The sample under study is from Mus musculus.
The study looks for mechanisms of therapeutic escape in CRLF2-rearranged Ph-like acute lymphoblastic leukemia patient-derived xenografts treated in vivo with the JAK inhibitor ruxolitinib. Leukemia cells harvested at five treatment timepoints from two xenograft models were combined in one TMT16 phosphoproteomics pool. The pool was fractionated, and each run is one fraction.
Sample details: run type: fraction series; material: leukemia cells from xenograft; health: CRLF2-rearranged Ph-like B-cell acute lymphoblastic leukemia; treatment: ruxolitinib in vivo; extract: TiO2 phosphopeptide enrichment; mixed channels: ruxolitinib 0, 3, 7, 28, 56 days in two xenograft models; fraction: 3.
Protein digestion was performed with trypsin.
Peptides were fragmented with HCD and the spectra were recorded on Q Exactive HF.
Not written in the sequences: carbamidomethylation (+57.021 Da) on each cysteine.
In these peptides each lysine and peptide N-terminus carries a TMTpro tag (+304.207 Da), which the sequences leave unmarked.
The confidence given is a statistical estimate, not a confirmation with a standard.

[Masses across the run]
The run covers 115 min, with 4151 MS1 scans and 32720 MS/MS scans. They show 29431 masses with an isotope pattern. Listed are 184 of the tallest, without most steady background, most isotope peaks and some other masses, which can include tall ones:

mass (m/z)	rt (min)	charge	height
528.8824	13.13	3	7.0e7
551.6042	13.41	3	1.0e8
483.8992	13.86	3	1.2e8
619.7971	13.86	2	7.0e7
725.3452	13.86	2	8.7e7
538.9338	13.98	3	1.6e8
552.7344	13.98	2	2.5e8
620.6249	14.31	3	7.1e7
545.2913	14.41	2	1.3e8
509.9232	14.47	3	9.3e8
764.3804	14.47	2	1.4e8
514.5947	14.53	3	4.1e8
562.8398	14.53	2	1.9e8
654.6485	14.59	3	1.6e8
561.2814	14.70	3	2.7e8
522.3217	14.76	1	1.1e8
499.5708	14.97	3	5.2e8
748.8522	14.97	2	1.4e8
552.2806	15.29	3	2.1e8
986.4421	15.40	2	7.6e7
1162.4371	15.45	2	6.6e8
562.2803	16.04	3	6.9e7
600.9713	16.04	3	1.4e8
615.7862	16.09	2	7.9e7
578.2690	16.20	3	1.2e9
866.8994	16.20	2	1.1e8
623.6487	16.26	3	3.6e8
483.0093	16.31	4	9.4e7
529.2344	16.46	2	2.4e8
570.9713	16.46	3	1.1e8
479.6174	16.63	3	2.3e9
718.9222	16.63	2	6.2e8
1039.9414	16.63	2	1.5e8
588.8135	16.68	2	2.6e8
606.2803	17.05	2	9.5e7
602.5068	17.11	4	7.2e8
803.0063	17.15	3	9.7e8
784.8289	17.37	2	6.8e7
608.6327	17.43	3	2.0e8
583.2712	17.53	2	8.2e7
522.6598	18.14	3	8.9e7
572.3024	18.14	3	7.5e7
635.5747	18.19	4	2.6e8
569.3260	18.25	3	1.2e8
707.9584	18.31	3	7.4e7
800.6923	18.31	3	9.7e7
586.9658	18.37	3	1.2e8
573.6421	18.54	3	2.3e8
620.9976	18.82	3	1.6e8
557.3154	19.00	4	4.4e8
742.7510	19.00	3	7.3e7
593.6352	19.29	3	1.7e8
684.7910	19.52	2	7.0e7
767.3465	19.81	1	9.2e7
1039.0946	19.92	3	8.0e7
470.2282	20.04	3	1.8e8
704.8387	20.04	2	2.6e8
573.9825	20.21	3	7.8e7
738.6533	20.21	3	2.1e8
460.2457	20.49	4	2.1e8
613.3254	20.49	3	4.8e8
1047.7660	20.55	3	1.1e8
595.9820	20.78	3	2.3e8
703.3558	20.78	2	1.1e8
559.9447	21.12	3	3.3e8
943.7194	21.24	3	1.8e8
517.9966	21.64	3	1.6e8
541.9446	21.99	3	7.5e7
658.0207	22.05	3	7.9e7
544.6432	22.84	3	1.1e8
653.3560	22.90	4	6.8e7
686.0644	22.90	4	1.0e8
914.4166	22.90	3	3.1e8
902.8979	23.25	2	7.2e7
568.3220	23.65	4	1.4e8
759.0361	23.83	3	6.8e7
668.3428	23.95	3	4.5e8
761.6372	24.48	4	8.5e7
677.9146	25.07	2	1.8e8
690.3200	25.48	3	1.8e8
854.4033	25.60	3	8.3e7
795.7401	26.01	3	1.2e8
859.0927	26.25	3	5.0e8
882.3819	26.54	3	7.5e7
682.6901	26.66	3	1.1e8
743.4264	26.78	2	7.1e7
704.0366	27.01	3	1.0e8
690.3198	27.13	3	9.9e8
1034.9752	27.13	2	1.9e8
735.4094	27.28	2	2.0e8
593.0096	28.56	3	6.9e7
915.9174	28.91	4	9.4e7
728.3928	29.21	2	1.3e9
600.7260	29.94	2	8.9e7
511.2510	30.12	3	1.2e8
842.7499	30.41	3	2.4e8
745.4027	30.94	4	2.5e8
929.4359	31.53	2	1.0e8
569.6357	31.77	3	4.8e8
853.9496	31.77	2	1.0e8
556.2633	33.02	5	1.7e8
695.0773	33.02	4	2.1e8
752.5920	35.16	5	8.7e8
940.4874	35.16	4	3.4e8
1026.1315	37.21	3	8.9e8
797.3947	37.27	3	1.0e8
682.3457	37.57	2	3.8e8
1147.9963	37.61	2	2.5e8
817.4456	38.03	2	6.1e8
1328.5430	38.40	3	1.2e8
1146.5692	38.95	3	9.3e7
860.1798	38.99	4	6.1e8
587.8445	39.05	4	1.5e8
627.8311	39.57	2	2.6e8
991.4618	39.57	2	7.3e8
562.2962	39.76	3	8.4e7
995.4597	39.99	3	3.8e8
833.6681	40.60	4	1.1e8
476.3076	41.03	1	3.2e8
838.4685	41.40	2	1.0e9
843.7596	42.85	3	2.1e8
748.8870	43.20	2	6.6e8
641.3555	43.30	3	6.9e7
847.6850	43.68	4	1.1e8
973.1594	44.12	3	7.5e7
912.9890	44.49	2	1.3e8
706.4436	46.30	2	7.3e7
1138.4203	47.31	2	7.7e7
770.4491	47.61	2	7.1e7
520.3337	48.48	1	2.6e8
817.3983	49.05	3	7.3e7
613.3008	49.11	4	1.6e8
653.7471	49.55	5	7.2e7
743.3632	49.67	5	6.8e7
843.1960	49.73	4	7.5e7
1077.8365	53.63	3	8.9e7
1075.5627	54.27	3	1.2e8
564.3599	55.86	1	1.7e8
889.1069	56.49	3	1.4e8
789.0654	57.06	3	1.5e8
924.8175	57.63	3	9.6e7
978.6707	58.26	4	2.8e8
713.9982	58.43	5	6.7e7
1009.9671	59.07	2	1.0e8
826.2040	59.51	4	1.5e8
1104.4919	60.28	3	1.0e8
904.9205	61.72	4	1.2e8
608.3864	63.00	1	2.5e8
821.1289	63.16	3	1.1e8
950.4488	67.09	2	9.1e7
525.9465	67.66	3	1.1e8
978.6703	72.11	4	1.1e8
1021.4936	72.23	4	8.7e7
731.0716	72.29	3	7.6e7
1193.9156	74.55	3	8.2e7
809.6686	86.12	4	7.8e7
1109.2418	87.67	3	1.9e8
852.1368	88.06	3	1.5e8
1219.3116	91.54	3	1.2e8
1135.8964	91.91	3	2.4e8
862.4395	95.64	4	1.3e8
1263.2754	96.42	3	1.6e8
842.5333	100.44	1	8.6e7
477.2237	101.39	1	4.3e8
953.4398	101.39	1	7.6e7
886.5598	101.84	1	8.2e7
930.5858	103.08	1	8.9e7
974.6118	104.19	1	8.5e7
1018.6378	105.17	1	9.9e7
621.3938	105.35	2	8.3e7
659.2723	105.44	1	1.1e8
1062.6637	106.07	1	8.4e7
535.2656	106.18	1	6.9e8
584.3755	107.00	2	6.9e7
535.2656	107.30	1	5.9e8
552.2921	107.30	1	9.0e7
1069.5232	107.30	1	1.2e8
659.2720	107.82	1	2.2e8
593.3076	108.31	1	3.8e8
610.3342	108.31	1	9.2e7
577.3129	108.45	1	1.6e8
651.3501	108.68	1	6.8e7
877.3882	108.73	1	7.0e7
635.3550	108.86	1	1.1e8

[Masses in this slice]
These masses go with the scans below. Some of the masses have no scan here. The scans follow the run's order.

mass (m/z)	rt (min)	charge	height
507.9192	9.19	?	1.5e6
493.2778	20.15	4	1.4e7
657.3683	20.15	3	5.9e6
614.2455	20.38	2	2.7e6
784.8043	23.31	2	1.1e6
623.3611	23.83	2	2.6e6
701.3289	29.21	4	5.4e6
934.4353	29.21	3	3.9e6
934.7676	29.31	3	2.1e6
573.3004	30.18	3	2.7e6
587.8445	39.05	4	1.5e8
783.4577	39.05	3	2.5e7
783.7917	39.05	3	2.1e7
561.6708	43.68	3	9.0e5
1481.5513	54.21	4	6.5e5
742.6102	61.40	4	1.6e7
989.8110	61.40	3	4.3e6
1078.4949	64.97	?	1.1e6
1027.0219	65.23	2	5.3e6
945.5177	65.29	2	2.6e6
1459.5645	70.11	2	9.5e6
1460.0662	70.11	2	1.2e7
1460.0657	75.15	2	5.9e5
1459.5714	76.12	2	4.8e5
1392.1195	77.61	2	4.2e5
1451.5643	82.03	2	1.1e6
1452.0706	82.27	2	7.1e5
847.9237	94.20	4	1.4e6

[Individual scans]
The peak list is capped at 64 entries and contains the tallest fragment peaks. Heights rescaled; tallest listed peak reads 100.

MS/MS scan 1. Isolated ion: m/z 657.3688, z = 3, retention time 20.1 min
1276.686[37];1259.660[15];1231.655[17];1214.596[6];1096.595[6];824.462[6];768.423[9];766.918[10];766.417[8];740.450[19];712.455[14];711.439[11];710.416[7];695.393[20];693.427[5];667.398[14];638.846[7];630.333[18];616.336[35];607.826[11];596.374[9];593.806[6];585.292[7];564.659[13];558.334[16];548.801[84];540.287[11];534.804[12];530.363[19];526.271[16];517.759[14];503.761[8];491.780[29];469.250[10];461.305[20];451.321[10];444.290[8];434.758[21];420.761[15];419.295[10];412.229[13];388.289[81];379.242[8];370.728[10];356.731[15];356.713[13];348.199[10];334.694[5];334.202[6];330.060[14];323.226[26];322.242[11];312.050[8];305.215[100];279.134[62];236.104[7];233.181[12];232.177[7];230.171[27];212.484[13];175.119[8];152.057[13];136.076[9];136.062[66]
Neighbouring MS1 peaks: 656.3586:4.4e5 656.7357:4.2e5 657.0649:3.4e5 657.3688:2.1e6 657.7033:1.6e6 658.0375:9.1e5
Interpreted peaks: Imm-Y 136.076, y2 279.134, tag ion 305.215, b4(2+) 370.728, b5(2+) 434.758, b6(2+) 491.780, b7-NH3(2+) 540.287, b7(2+) 548.801, b8(2+) 630.333, y3-H2O 693.427, internal NYK 710.416, y3 711.439, a4 712.455, b4 740.450, internal NNYK 824.462, b7 1096.595, b8 1259.660
Leading candidate: R[Dimethyl]GGHQNNYKPY - 40%

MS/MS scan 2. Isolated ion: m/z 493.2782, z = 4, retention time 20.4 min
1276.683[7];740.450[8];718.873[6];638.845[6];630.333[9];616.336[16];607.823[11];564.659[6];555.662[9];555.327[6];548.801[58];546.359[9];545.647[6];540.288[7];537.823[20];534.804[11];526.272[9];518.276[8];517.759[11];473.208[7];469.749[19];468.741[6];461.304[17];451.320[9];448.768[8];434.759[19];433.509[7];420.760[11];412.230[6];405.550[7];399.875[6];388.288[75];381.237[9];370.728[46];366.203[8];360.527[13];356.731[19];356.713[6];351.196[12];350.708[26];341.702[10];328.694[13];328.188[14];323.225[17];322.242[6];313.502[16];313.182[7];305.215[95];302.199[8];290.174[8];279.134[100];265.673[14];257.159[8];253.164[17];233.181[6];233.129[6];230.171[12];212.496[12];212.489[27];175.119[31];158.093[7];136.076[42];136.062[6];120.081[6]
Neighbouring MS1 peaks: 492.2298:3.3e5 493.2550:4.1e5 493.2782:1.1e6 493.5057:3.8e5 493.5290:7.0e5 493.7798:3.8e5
Interpreted peaks: Imm-Y 136.076, y2 279.134, b5(3+) 290.174, b3(2+) 302.199, tag ion 305.215, b6(3+) 328.188, b7(3+) 366.203, b4(2+) 370.728, b5(2+) 434.759, b7-NH3(2+) 540.288, b7(2+) 548.801, b9(3+) 564.659, b8(2+) 630.333, b4 740.450
Leading candidate: R[Dimethyl]GGHQNNYKPY - 85%

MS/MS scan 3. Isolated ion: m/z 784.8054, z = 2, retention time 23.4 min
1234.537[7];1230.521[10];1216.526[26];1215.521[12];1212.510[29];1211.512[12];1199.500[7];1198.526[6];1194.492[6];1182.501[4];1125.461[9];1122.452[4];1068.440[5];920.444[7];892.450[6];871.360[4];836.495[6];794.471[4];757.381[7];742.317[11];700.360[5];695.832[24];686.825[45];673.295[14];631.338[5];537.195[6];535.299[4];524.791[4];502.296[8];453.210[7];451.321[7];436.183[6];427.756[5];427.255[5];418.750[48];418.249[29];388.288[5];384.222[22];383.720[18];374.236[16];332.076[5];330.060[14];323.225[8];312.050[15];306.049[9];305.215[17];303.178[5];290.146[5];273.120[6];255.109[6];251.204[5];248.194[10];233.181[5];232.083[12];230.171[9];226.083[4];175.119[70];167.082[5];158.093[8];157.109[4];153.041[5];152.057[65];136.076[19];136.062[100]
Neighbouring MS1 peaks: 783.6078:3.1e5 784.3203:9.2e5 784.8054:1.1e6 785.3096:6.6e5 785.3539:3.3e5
Interpreted peaks: Imm-Y 136.076, y1-H2O 157.109, y1-NH3 158.093, y1 175.119, y2-NH3 273.120, y2 290.146, tag ion 305.215, y3-NH3 436.183, y3 453.210, b2-H3PO4 502.296, b3-H3PO4 631.338, y5 673.295, y6-H3PO4 742.317, y7-H3PO4 871.360
Leading candidate: S[Phospho]QES[Phospho]GYYDR - 99%

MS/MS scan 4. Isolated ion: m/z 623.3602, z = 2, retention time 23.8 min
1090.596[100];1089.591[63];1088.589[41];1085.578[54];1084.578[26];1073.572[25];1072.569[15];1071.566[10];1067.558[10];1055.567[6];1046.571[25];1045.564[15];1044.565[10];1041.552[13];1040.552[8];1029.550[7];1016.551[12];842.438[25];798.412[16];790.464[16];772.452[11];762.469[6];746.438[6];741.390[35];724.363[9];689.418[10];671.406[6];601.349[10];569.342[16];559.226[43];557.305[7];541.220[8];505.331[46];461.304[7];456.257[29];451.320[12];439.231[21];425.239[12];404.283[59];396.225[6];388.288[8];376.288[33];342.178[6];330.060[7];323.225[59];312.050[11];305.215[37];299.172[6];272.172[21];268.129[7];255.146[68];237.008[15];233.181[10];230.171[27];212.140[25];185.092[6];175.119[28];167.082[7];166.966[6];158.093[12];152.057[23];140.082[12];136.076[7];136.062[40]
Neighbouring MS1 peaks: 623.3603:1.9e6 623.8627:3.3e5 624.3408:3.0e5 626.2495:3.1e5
Interpreted peaks: y1-NH3 158.093, y1 175.119, y2-NH3 255.146, y2 272.172, tag ion 305.215, y3-NH3 342.178, a1 376.288, b1 404.283, y4-NH3 439.231, y4 456.257, b2 505.331, y5 557.305, b4-H2O 671.406, b4 689.418, y7-NH3 724.363, y7 741.390, a5 762.469, b5-H2O 772.452, b5 790.464, y8 842.438
Leading candidate: VTPSTPSPR - 99%

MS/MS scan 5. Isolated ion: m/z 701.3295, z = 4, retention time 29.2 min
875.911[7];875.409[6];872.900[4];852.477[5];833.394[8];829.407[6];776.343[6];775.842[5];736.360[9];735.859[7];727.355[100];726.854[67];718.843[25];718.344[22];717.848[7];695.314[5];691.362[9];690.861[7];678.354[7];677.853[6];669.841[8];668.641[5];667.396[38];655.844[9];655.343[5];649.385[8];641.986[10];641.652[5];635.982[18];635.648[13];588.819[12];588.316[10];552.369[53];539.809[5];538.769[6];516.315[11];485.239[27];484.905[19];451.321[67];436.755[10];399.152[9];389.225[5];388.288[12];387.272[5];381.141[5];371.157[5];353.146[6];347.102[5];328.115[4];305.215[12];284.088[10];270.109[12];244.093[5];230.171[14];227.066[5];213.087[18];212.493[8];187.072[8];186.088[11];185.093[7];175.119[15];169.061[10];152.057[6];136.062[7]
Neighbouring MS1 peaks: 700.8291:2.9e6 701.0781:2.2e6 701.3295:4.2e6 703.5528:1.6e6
Interpreted peaks: internal GEG 244.093, internal PDG 270.109, tag ion 305.215, internal DPD 328.115, internal CAD 347.102, y4-H2O(2+) 389.225, internal ADPD 399.152, b5-H3PO4(2+) 436.755, y1 451.321, y2 552.369, y3-H2O 649.385, y3 667.396, y11(2+) 718.843, b10-H3PO4(2+) 726.854, b10-H3PO4(2+) 13C 727.355, b10(2+) 775.842, b10(2+) 13C 776.343, y5 852.477
Leading candidate: RAS[Phospho]RDSFCADPDGEGQDTK via the M+2 peak - 60%; or RASRDS[Phospho]FCADPDGEGQDTK via the M+2 peak - 25%
Too few site-determining ions to place the modification firmly.

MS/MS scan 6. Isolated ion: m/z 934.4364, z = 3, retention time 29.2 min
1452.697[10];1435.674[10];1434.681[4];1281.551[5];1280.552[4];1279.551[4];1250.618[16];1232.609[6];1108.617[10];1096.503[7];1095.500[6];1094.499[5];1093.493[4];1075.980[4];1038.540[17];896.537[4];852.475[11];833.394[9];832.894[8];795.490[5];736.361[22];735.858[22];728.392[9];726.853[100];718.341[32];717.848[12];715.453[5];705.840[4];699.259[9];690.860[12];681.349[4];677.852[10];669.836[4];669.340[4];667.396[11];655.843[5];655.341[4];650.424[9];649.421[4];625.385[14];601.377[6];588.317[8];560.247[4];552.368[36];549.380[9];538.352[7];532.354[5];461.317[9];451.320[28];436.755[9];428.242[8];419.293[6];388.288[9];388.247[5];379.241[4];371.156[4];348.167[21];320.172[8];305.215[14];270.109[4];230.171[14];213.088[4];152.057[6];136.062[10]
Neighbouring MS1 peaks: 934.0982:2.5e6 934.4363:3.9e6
Interpreted peaks: internal DP 213.088, internal PDG 270.109, tag ion 305.215, b4-H3PO4(2+) 379.241, b5-H3PO4(2+) 436.755, y1 451.320, b1 461.317, b2 532.354, y2 552.368, b3-H3PO4 601.377, y3 667.396, b9-H3PO4(2+) 669.340, b9-H3PO4(2+) 13C 669.836, b10-H3PO4(2+) 726.853, b12-H3PO4(2+) 832.894, b12-H3PO4(2+) 13C 833.394, y5 852.475, y7 1038.540, b17-H3PO4(2+) 1075.980, y9-H2O 1232.609, y9 1250.618, b10-H3PO4 1452.697
Leading candidate: RAS[Phospho]RDSFCADPDGEGQDTK via the M+1 peak - 95%; or RASRDS[Phospho]FCADPDGEGQDTK via the M+1 peak - 5%
Too few site-determining ions to place the modification firmly.

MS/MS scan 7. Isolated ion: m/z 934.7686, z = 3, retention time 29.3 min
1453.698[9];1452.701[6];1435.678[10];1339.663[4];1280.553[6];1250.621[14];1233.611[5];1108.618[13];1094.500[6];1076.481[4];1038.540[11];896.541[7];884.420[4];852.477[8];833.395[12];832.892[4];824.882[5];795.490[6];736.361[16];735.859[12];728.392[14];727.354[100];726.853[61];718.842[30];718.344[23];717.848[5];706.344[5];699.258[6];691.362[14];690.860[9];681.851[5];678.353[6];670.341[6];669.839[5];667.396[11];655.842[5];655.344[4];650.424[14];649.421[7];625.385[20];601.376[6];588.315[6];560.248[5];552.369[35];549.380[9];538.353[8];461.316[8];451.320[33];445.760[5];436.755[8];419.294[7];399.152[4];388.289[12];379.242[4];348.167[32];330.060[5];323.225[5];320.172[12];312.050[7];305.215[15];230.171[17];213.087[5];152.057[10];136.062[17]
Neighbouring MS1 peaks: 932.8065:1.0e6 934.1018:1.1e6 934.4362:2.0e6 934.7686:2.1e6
Interpreted peaks: tag ion 305.215, b4-H3PO4(2+) 379.242, internal ADPD 399.152, b5-H3PO4(2+) 436.755, y1 451.320, b1 461.316, y2 552.369, b3-H3PO4 601.376, y3 667.396, y11(2+) 718.842, b10-H3PO4(2+) 726.853, b10-H3PO4(2+) 13C 727.354, b12-H3PO4(2+) 832.892, b12-H3PO4(2+) 13C 833.395, y5 852.477, y7 1038.540, y9 1250.621, b10-H3PO4 1452.701, b10-H3PO4 13C 1453.698
Leading candidate: RAS[Phospho]RDSFCADPDGEGQDTK via the M+2 peak - 70%; or RASRDS[Phospho]FCADPDGEGQDTK via the M+2 peak - 30%
Too few site-determining ions to place the modification firmly.

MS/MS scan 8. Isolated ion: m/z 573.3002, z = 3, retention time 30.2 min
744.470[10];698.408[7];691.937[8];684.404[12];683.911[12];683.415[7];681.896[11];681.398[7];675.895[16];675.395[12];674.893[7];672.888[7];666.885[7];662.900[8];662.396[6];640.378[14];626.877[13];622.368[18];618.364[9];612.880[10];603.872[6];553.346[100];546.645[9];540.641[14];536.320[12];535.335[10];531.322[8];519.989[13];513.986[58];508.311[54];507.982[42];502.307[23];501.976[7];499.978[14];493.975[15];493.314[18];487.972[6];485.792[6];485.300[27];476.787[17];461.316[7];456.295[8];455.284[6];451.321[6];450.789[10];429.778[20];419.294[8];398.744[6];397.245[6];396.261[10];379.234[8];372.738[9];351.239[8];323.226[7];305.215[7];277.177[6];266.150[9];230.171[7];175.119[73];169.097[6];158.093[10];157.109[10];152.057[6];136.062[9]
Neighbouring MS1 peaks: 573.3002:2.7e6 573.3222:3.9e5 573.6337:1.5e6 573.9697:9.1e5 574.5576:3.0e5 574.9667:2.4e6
Interpreted peaks: y1-H2O 157.109, y1-NH3 158.093, y1 175.119, internal PPA 266.150, y5(2+) 277.177, tag ion 305.215, b4-H3PO4(2+) 372.738, internal PPAI 379.234, b5-H3PO4(2+) 450.789, y4 456.295, b1 461.316, b2-NH3 531.322, y5-NH3 536.320, p-H3PO4(3+) 540.641, y5 553.346, y6-H3PO4 622.368, b4-H3PO4 744.470
Leading candidate: RSLT[Phospho]RS[Phospho]PPAIR - 60%; or RS[Phospho]LTRS[Phospho]PPAIR - 35%
Too few site-determining ions to place the modification firmly.

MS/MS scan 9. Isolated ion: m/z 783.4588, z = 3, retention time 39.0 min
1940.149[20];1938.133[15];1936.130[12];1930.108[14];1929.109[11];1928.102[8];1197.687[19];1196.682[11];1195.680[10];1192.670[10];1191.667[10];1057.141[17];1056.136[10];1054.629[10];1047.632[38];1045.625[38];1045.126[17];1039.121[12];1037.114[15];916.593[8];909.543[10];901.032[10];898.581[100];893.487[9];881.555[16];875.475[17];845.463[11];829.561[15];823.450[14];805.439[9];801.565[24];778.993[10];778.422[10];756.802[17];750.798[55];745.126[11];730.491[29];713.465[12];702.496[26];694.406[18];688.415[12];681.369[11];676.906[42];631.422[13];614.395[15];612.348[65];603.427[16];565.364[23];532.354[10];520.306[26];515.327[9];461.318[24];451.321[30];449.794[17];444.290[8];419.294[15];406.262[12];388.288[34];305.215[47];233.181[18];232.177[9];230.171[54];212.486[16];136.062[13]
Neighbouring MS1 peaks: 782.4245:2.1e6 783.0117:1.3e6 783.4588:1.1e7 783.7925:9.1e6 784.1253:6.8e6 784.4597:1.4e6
Interpreted peaks: tag ion 305.215, b6-H3PO4(2+) 449.794, y1 451.321, b1 461.318, b2-NH3 515.327, b2 532.354, y2 565.364, a3 603.427, b3-NH3 614.395, b3 631.422, y6(2+) 676.906, y3 694.406, a4 702.496, b4-NH3 713.465, b4 730.491, p-H3PO4(3+) 750.798, b9-H3PO4(2+) 778.993, a5 801.565, y4-H2O 805.439, y4 823.450, b5 829.561, b6-H3PO4 898.581
Leading candidate: RAVVVS[Phospho]PKEENK - 99%

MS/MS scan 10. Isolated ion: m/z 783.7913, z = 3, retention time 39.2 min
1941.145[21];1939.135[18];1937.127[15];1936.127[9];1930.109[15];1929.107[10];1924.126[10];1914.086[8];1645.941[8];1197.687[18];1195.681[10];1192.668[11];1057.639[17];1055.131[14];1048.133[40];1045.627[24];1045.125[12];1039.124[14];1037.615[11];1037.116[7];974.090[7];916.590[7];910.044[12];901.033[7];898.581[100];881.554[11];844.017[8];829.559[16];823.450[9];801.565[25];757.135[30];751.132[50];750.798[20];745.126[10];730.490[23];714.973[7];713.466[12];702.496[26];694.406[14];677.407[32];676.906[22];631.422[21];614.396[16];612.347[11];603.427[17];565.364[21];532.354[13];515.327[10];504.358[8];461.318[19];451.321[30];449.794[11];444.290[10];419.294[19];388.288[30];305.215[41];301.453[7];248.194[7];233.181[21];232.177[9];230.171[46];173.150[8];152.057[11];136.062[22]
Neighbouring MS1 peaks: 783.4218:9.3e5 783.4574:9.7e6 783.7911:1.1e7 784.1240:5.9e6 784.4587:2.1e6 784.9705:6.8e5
Interpreted peaks: tag ion 305.215, b6-H3PO4(2+) 449.794, y1 451.321, b1 461.318, a2 504.358, b2-NH3 515.327, b2 532.354, y2 565.364, a3 603.427, b3-NH3 614.396, b3 631.422, y6(2+) 676.906, y6(2+) 13C 677.407, y3 694.406, a4 702.496, b4-NH3 713.466, b4 730.490, p-H3PO4(3+) 750.798, p-H3PO4(3+) 13C 751.132, a5 801.565, y4 823.450, b5 829.559, b6-H3PO4 898.581
Leading candidate: RAVVVS[Phospho]PKEENK via the M+1 peak - 99%

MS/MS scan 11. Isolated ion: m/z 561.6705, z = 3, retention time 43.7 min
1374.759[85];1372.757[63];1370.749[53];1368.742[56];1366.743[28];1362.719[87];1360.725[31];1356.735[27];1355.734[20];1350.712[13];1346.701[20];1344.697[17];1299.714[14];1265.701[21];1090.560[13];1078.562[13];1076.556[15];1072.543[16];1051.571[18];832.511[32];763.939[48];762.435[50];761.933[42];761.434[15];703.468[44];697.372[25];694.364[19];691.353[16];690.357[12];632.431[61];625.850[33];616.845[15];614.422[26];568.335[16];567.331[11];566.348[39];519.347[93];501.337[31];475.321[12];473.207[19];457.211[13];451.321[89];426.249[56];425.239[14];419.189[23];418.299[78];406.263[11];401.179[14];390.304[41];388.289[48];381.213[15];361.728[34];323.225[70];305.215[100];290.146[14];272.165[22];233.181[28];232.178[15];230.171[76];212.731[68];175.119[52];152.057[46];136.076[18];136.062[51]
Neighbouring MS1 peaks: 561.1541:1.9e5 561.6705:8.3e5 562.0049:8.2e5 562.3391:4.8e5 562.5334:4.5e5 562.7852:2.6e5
Interpreted peaks: tag ion 305.215, y3(2+) 361.728, a1 390.304, internal ERD 401.179, b1 418.299, y4(2+) 426.249, y1 451.321, b2-H2O 501.337, b2 519.347, y2 566.348, b3-H2O 614.422, b8(2+) 616.845, b3 632.431, b4 703.468, b5 832.511, y6 1051.571, y8 1265.701
Leading candidate: LTIAEERDK - 99%

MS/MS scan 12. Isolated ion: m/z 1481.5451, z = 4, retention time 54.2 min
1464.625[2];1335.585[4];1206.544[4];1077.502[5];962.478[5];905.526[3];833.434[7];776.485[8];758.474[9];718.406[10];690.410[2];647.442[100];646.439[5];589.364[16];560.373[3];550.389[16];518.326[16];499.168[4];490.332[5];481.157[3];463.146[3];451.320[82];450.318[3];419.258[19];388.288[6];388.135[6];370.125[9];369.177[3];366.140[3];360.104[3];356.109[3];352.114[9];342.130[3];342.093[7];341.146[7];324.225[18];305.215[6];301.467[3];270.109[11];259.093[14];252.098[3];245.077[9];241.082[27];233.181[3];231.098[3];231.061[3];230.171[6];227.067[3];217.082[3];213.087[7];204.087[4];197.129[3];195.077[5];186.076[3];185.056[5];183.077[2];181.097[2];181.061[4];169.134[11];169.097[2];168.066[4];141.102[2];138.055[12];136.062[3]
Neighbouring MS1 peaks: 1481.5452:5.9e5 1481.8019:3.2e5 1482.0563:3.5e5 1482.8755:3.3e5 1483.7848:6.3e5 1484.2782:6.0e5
Interpreted peaks: no ion series assigned
Leading candidate: none found

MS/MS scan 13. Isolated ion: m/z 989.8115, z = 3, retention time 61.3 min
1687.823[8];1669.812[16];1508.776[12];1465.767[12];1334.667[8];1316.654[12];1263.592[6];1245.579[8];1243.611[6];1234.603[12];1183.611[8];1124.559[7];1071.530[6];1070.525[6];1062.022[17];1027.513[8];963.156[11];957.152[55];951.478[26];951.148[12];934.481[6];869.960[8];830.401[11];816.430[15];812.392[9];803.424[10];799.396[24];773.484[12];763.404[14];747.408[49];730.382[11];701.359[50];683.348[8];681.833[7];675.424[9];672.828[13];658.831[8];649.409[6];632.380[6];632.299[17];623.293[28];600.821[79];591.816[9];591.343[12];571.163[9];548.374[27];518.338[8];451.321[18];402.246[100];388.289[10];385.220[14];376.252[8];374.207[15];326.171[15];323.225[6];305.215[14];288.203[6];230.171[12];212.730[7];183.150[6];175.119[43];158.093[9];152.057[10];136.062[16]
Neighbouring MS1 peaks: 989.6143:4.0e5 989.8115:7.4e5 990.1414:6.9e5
Interpreted peaks: y1-NH3 158.093, y1 175.119, y2 288.203, tag ion 305.215, internal PLD 326.171, b4(2+) 374.207, y3-NH3 385.220, y3 402.246, b2 518.338, y10-H2O(2+) 591.816, y10(2+) 600.821, b9-H3PO4(2+) 623.293, b3 632.380, b10-H3PO4(2+) 672.828, y6-H2O 683.348, y6 701.359, b4-NH3 730.382, b4 747.408, y13(2+) 763.404, y7-H2O 812.392, b5-H3PO4 816.430, y7 830.401, y15(2+) 869.960, y16(2+) 934.481, p-H3PO4(3+) 957.152, y18(2+) 1027.513, y19-H3PO4(2+) 1062.022, y9-NH3 1070.525, y9-NH3 13C 1071.530, y10-NH3 1183.611, b20-H3PO4(2+) 1234.603, b9-H3PO4 1245.579, y13-NH3 1508.776, b13-H3PO4 1669.812
Leading candidate: GRNDS[Phospho]GEENVPLDLTREPSDNLR - 99%

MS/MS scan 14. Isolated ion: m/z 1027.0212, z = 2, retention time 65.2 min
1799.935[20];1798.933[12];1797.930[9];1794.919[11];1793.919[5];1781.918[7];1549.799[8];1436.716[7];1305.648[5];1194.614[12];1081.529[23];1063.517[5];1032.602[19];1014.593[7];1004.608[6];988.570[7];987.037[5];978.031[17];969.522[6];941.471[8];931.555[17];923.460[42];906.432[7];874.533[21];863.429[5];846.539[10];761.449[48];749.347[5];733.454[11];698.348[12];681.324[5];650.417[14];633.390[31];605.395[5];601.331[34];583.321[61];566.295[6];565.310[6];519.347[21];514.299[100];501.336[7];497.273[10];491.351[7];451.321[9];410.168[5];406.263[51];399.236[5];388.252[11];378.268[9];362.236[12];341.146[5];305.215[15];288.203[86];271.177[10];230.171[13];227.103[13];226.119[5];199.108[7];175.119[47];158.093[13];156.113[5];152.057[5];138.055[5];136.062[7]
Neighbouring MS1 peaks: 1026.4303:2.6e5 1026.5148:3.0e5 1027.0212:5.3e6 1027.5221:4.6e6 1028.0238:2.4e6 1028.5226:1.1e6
Interpreted peaks: y1-NH3 158.093, y1 175.119, internal TP 199.108, internal PQ 226.119, internal PE 227.103, y2-NH3 271.177, y2 288.203, tag ion 305.215, internal PQD 341.146, a1 378.268, y3-H2O 399.236, b1 406.263, a2 491.351, y4-NH3 497.273, b2-H2O 501.336, y4 514.299, b2 519.347, y5-H3PO4 583.321, a3 605.395, b3 633.390, y6-H3PO4 698.348, a4 733.454, b4 761.449, a5 846.539, b5 874.533, y8-H3PO4 923.460, b6 931.555, p-H3PO4(2+) 978.031, a7 1004.608, b7-H2O 1014.593, b7 1032.602, y10-H3PO4 1081.529, y11-H3PO4 1194.614, y13-H3PO4 1436.716, y14-H3PO4 1549.799
Leading candidate: TLNQLGTPQDS[Phospho]PELR - 99%

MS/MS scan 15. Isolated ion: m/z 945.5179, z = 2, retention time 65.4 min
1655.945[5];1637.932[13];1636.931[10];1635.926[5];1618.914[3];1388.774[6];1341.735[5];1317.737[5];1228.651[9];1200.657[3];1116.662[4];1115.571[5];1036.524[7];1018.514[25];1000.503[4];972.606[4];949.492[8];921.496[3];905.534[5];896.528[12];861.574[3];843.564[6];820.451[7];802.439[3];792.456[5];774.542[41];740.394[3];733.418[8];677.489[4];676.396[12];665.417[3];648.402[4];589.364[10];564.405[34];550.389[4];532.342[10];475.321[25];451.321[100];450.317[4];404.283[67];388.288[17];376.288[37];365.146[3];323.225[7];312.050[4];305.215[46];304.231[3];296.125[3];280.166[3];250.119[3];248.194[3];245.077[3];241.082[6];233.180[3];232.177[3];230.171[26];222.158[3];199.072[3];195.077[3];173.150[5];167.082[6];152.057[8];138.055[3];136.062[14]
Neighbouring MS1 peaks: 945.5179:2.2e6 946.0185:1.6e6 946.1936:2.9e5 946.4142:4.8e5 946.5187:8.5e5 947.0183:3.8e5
Interpreted peaks: tag ion 305.215, a1 376.288, b1 404.283, y1 451.321, b2 475.321, b3 532.342, y2 564.405, b4 589.364, a5 648.402, b5 676.396, y3 677.489, b6 733.418, y4 774.542, a7 792.456, b7-H2O 802.439, b7 820.451, y5-H3PO4 843.564, p-H3PO4(2+) 896.528, a8 921.496, b8 949.492, y6-H3PO4 972.606, b9-H3PO4 1018.514, b10-H3PO4 1115.571, y8-H3PO4 1116.662, b11-H3PO4 1228.651, y11-H3PO4 1317.737, b12-H3PO4 1341.735, y12-H3PO4 1388.774
Leading candidate: VAGGSGSES[Phospho]PLLK - 99%

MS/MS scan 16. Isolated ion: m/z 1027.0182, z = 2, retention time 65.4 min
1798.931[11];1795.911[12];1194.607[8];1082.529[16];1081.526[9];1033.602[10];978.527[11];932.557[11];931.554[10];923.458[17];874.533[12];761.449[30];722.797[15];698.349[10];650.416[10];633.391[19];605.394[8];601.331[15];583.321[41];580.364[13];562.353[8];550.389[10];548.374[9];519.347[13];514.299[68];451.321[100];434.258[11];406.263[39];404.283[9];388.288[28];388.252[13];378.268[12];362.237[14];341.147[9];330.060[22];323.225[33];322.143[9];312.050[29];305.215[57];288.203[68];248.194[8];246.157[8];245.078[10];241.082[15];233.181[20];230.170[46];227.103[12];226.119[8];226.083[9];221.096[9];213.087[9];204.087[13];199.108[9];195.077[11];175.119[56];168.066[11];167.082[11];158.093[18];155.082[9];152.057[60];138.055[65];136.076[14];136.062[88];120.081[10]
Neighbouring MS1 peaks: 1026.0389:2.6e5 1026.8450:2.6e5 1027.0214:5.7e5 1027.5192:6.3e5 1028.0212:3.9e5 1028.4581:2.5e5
Same precursor as scan 14 and at about the same time. Shared peaks include that scan's b2, b3, b4, b5, b6, y1, y2 and y4.
Interpreted peaks: y1-NH3 158.093, y1 175.119, y2 288.203, tag ion 305.215, internal PQD 341.147, a1 378.268, b1 406.263, y4 514.299, b2 519.347, y5-H3PO4 583.321, a3 605.394, b3 633.391, y6-H3PO4 698.349, b4 761.449, b5 874.533, y8-H3PO4 923.458, b6 931.554, b6 13C 932.557, y10-H3PO4 1081.526, y11-H3PO4 1194.607
Leading candidate: TLNQLGTPQDS[Phospho]PELR - 95%; or TLNQLGT[Phospho]PQDSPELR - 5%
Too few site-determining ions to place the modification firmly.

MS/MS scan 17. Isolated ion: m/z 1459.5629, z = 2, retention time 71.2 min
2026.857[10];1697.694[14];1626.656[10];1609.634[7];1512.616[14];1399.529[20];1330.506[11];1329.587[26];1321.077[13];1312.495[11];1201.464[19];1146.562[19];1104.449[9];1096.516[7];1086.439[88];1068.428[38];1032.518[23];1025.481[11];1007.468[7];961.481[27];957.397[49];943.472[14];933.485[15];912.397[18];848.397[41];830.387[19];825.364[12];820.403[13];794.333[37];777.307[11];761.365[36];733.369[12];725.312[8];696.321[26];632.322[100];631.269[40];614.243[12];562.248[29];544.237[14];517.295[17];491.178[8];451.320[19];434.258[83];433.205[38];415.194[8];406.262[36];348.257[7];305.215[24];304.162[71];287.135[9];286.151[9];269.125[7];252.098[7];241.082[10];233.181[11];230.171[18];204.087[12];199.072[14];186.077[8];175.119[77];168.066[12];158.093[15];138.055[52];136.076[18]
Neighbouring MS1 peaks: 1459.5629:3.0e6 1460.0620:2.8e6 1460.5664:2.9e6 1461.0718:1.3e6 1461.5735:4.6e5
Interpreted peaks: Imm-Y 136.076, y1-NH3 158.093, y1 175.119, y2-H2O 286.151, y2-NH3 287.135, y2 304.162, tag ion 305.215, a1 406.262, y3-H2O 415.194, y3 433.205, b1 434.258, b2-CH4SO 517.295, y4-H2O 544.237, y4 562.248, y5-H3PO4 631.269, b3-CH4SO 632.322, b3 696.321, b4-CH4SO 761.365, y6-H3PO4 794.333, b4 825.364, b5-CH4SO 848.397, b5 912.397, y7-H3PO4 957.397, b6-CH4SO 961.481, b6-H2O 1007.468, b6 1025.481, b7-CH4SO 1032.518, y8-H3PO4 1086.439, b7 1096.516, b8-CH4SO 1146.562, y9-H3PO4 1201.464, y10-H3PO4 1330.506
Leading candidate: EM[Oxidation]DESLANLS[Phospho]EDEYYS[Phospho]EEER - 99%

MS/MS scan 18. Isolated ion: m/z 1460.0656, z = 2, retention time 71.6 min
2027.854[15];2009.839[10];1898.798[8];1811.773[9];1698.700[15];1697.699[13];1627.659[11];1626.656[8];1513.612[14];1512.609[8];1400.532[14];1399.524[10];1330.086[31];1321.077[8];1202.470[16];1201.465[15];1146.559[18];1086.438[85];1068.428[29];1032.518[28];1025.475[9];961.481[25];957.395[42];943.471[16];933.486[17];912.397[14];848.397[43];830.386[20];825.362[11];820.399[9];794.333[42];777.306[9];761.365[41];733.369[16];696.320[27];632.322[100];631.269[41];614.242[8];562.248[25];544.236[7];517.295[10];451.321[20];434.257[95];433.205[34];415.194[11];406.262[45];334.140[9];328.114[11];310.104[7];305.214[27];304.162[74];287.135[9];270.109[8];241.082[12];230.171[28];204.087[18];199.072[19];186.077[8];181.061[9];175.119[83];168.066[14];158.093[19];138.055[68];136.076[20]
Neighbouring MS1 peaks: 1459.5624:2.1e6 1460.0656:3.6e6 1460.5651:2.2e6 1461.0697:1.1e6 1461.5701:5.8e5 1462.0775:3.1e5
Interpreted peaks: Imm-Y 136.076, y1-NH3 158.093, y1 175.119, y2-NH3 287.135, y2 304.162, tag ion 305.214, a1 406.262, y3-H2O 415.194, y3 433.205, b1 434.257, b2-CH4SO 517.295, y4-H2O 544.236, y4 562.248, y5-H3PO4 631.269, b3-CH4SO 632.322, b3 696.320, b4-CH4SO 761.365, y6-H3PO4 794.333, b4 825.362, b5-CH4SO 848.397, b5 912.397, y7-H3PO4 957.395, b6-CH4SO 961.481, b6 1025.475, b7-CH4SO 1032.518, y8-H3PO4 1086.438, b8-CH4SO 1146.559, y9-H3PO4 1201.465, y9-H3PO4 13C 1202.470
Leading candidate: EM[Oxidation]DESLANLS[Phospho]EDEYYS[Phospho]EEER via the M+1 peak - 95%

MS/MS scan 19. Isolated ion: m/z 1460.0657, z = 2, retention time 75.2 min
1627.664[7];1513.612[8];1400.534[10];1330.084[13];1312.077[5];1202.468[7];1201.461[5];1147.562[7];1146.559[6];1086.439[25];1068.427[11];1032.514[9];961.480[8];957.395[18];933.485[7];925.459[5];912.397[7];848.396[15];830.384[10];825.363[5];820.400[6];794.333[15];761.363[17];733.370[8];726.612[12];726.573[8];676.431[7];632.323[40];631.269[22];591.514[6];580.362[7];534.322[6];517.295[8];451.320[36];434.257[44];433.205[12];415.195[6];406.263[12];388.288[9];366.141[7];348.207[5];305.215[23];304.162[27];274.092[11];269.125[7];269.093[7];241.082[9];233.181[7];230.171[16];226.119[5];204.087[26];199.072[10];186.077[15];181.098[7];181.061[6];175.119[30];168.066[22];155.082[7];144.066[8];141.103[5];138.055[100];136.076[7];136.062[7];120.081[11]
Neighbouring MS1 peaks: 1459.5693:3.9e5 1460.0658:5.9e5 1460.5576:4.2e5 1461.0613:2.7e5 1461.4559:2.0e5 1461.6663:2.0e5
Interpreted peaks: Imm-Y 136.076, y1 175.119, y2 304.162, tag ion 305.215, a1 406.263, y3-H2O 415.195, y3 433.205, b1 434.257, b2-CH4SO 517.295, y5-H3PO4 631.269, b3-CH4SO 632.323, b4-CH4SO 761.363, y6-H3PO4 794.333, b4 825.363, b5-CH4SO 848.396, b5 912.397, y7-H3PO4 957.395, b6-CH4SO 961.480, b7-CH4SO 1032.514, y8-H3PO4 1086.439, b8-CH4SO 1146.559, b8-CH4SO 13C 1147.562, y9-H3PO4 1201.461, y9-H3PO4 13C 1202.468
Leading candidate: EM[Oxidation]DESLANLS[Phospho]EDEYYS[Phospho]EEER via the M+1 peak - 65%; or EM[Oxidation]DES[Phospho]LANLSEDEYYS[Phospho]EEER via the M+1 peak - 15%
Too few site-determining ions to place the modification firmly.

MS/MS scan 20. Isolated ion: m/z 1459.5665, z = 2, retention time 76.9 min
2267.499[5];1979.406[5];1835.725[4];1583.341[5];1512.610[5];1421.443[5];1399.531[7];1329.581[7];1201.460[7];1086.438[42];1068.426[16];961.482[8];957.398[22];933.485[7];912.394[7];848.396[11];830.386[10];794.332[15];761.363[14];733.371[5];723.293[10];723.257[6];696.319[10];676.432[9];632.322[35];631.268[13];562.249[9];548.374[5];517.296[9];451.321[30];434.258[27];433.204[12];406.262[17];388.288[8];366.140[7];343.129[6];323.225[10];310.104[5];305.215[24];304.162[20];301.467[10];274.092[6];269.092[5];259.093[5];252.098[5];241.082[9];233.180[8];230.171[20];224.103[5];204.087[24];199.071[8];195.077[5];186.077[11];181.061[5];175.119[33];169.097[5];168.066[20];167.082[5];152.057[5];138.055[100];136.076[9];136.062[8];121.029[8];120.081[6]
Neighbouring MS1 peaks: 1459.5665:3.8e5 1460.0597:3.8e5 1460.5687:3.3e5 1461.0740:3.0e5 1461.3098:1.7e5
Same precursor as scan 17, but 6 min later. Recurring here: that scan's b1, b3, b5, y1, y2, y3 and y4.
Interpreted peaks: Imm-Y 136.076, y1 175.119, y2 304.162, tag ion 305.215, a1 406.262, y3 433.204, b1 434.258, b2-CH4SO 517.296, y4 562.249, y5-H3PO4 631.268, b3-CH4SO 632.322, b3 696.319, b4-CH4SO 761.363, y6-H3PO4 794.332, b5-CH4SO 848.396, b5 912.394, y7-H3PO4 957.398, b6-CH4SO 961.482, y8-H3PO4 1086.438, y9-H3PO4 1201.460
Leading candidate: EM[Oxidation]DESLANLS[Phospho]EDEYYS[Phospho]EEER - 85%; or EM[Oxidation]DES[Phospho]LANLSEDEYYS[Phospho]EEER - 10%
Too few site-determining ions to place the modification firmly.

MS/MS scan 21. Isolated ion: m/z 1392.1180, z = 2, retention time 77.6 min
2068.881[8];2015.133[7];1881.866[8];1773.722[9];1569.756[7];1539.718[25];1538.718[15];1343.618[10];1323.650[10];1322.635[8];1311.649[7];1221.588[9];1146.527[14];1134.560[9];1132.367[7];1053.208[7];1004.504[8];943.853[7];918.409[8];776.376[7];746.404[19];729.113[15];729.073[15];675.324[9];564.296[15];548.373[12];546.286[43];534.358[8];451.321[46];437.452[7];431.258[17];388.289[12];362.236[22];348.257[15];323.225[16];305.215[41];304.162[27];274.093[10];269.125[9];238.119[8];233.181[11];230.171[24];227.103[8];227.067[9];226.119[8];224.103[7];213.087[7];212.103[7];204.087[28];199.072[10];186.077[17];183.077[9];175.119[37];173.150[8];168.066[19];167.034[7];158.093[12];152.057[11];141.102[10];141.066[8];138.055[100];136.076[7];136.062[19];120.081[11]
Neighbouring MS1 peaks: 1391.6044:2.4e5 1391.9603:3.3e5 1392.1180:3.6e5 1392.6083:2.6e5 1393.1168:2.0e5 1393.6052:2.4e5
Interpreted peaks: y1-NH3 158.093, y1 175.119, y2 304.162, tag ion 305.215, b1 362.236, b2-H3PO4 431.258, y4 546.286, b4-H3PO4 675.324, y6 746.404, b6-H3PO4 918.409, y10 1134.560, b8-H3PO4 1146.527, y11 1221.588, y12 1322.635, y14 1538.718, y14 13C 1539.718
Leading candidate: GS[Phospho]DEENLDSETSASTESLLEER via the M+1 peak - 99%

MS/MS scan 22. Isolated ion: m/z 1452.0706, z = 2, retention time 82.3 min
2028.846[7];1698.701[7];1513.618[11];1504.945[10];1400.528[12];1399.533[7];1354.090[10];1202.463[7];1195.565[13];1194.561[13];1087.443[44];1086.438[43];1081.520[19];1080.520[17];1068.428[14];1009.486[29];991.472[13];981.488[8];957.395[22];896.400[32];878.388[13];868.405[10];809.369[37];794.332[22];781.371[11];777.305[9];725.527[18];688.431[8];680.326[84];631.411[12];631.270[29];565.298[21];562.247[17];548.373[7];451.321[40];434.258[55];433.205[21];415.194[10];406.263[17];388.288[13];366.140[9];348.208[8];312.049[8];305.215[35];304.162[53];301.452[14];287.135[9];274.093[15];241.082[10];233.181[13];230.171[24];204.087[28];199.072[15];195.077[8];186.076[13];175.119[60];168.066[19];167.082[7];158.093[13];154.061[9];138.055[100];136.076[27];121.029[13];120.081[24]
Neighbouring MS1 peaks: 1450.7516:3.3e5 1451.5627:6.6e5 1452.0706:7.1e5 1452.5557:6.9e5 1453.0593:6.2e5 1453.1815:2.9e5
Interpreted peaks: Imm-Y 136.076, y1-NH3 158.093, y1 175.119, y2-NH3 287.135, y2 304.162, tag ion 305.215, a1 406.263, y3-H2O 415.194, y3 433.205, b1 434.258, y4 562.247, b2 565.298, y5-H3PO4 631.270, b3 680.326, a4 781.371, y6-H3PO4 794.332, b4 809.369, a5 868.405, b5-H2O 878.388, b5 896.400, y7-H3PO4 957.395, a6 981.488, b6-H2O 991.472, b6 1009.486, b7 1080.520, b7 13C 1081.520, y8-H3PO4 1086.438, y8-H3PO4 13C 1087.443, b8 1194.561, b8 13C 1195.565
Leading candidate: EMDESLANLS[Phospho]EDEYYS[Phospho]EEER via the M+1 peak - 99%

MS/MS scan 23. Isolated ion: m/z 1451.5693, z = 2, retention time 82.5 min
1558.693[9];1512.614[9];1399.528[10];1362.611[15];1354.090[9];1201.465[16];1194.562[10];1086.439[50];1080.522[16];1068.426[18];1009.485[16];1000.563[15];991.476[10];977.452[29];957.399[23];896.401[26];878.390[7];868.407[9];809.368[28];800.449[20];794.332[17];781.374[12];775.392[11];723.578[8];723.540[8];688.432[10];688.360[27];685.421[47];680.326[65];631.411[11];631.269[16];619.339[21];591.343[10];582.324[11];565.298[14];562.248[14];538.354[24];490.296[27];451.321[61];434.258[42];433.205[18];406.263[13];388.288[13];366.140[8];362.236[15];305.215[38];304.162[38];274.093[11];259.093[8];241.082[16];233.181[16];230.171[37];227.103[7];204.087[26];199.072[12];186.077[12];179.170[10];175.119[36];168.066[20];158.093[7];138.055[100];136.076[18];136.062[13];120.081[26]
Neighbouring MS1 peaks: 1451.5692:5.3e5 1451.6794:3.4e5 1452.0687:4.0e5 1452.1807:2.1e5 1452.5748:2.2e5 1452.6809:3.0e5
Compared with scan 17, the neutral mass is about 15.99 Da lighter. Shared peaks include scan 17's b1, y1, y2, y3 and y4. Shifted by that mass: scan 17's b3 to 680.326, b4 to 809.368, b5 to 896.401, b6 to 1009.485, b7 to 1080.522.
Interpreted peaks: Imm-Y 136.076, y1-NH3 158.093, y1 175.119, y2 304.162, tag ion 305.215, a1 406.263, y3 433.205, b1 434.258, y4 562.248, b2 565.298, y5-H3PO4 631.269, b3 680.326, a4 781.374, y6-H3PO4 794.332, b4 809.368, a5 868.407, b5-H2O 878.390, b5 896.401, y7-H3PO4 957.399, b6-H2O 991.476, b6 1009.485, b7 1080.522, y8-H3PO4 1086.439, b8 1194.562, y9-H3PO4 1201.465
Leading candidate: EMDESLANLS[Phospho]EDEYYS[Phospho]EEER - 99%

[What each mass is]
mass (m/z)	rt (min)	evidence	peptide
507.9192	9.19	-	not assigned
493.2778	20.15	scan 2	R[Dimethyl]GGHQNNYKPY
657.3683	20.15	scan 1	R[Dimethyl]GGHQNNYKPY (only a guess)
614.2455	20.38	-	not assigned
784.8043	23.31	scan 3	S[Phospho]QES[Phospho]GYYDR
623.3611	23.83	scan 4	VTPSTPSPR
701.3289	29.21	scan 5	RAS[Phospho]RDSFCADPDGEGQDTK via the M+2 peak (site uncertain)
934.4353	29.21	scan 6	RAS[Phospho]RDSFCADPDGEGQDTK via the M+1 peak (site uncertain)
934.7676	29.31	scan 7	RAS[Phospho]RDSFCADPDGEGQDTK via the M+2 peak (site uncertain)
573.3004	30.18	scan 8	RSLT[Phospho]RS[Phospho]PPAIR (site uncertain)
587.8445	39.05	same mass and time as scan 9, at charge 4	RAVVVS[Phospho]PKEENK
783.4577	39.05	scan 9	RAVVVS[Phospho]PKEENK
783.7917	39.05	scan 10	RAVVVS[Phospho]PKEENK via the M+1 peak
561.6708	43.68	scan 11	LTIAEERDK
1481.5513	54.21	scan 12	not assigned
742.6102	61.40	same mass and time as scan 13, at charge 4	GRNDS[Phospho]GEENVPLDLTREPSDNLR
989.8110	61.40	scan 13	GRNDS[Phospho]GEENVPLDLTREPSDNLR
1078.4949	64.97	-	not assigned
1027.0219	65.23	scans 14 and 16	TLNQLGTPQDS[Phospho]PELR
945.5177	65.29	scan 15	VAGGSGSES[Phospho]PLLK
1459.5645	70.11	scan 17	EM[Oxidation]DESLANLS[Phospho]EDEYYS[Phospho]EEER
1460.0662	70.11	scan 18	EM[Oxidation]DESLANLS[Phospho]EDEYYS[Phospho]EEER via the M+1 peak
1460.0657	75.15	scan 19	EM[Oxidation]DESLANLS[Phospho]EDEYYS[Phospho]EEER via the M+1 peak (uncertain)
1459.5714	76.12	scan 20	EM[Oxidation]DESLANLS[Phospho]EDEYYS[Phospho]EEER (site uncertain)
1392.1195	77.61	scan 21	GS[Phospho]DEENLDSETSASTESLLEER via the M+1 peak
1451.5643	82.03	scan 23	EMDESLANLS[Phospho]EDEYYS[Phospho]EEER
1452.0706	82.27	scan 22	EMDESLANLS[Phospho]EDEYYS[Phospho]EEER via the M+1 peak
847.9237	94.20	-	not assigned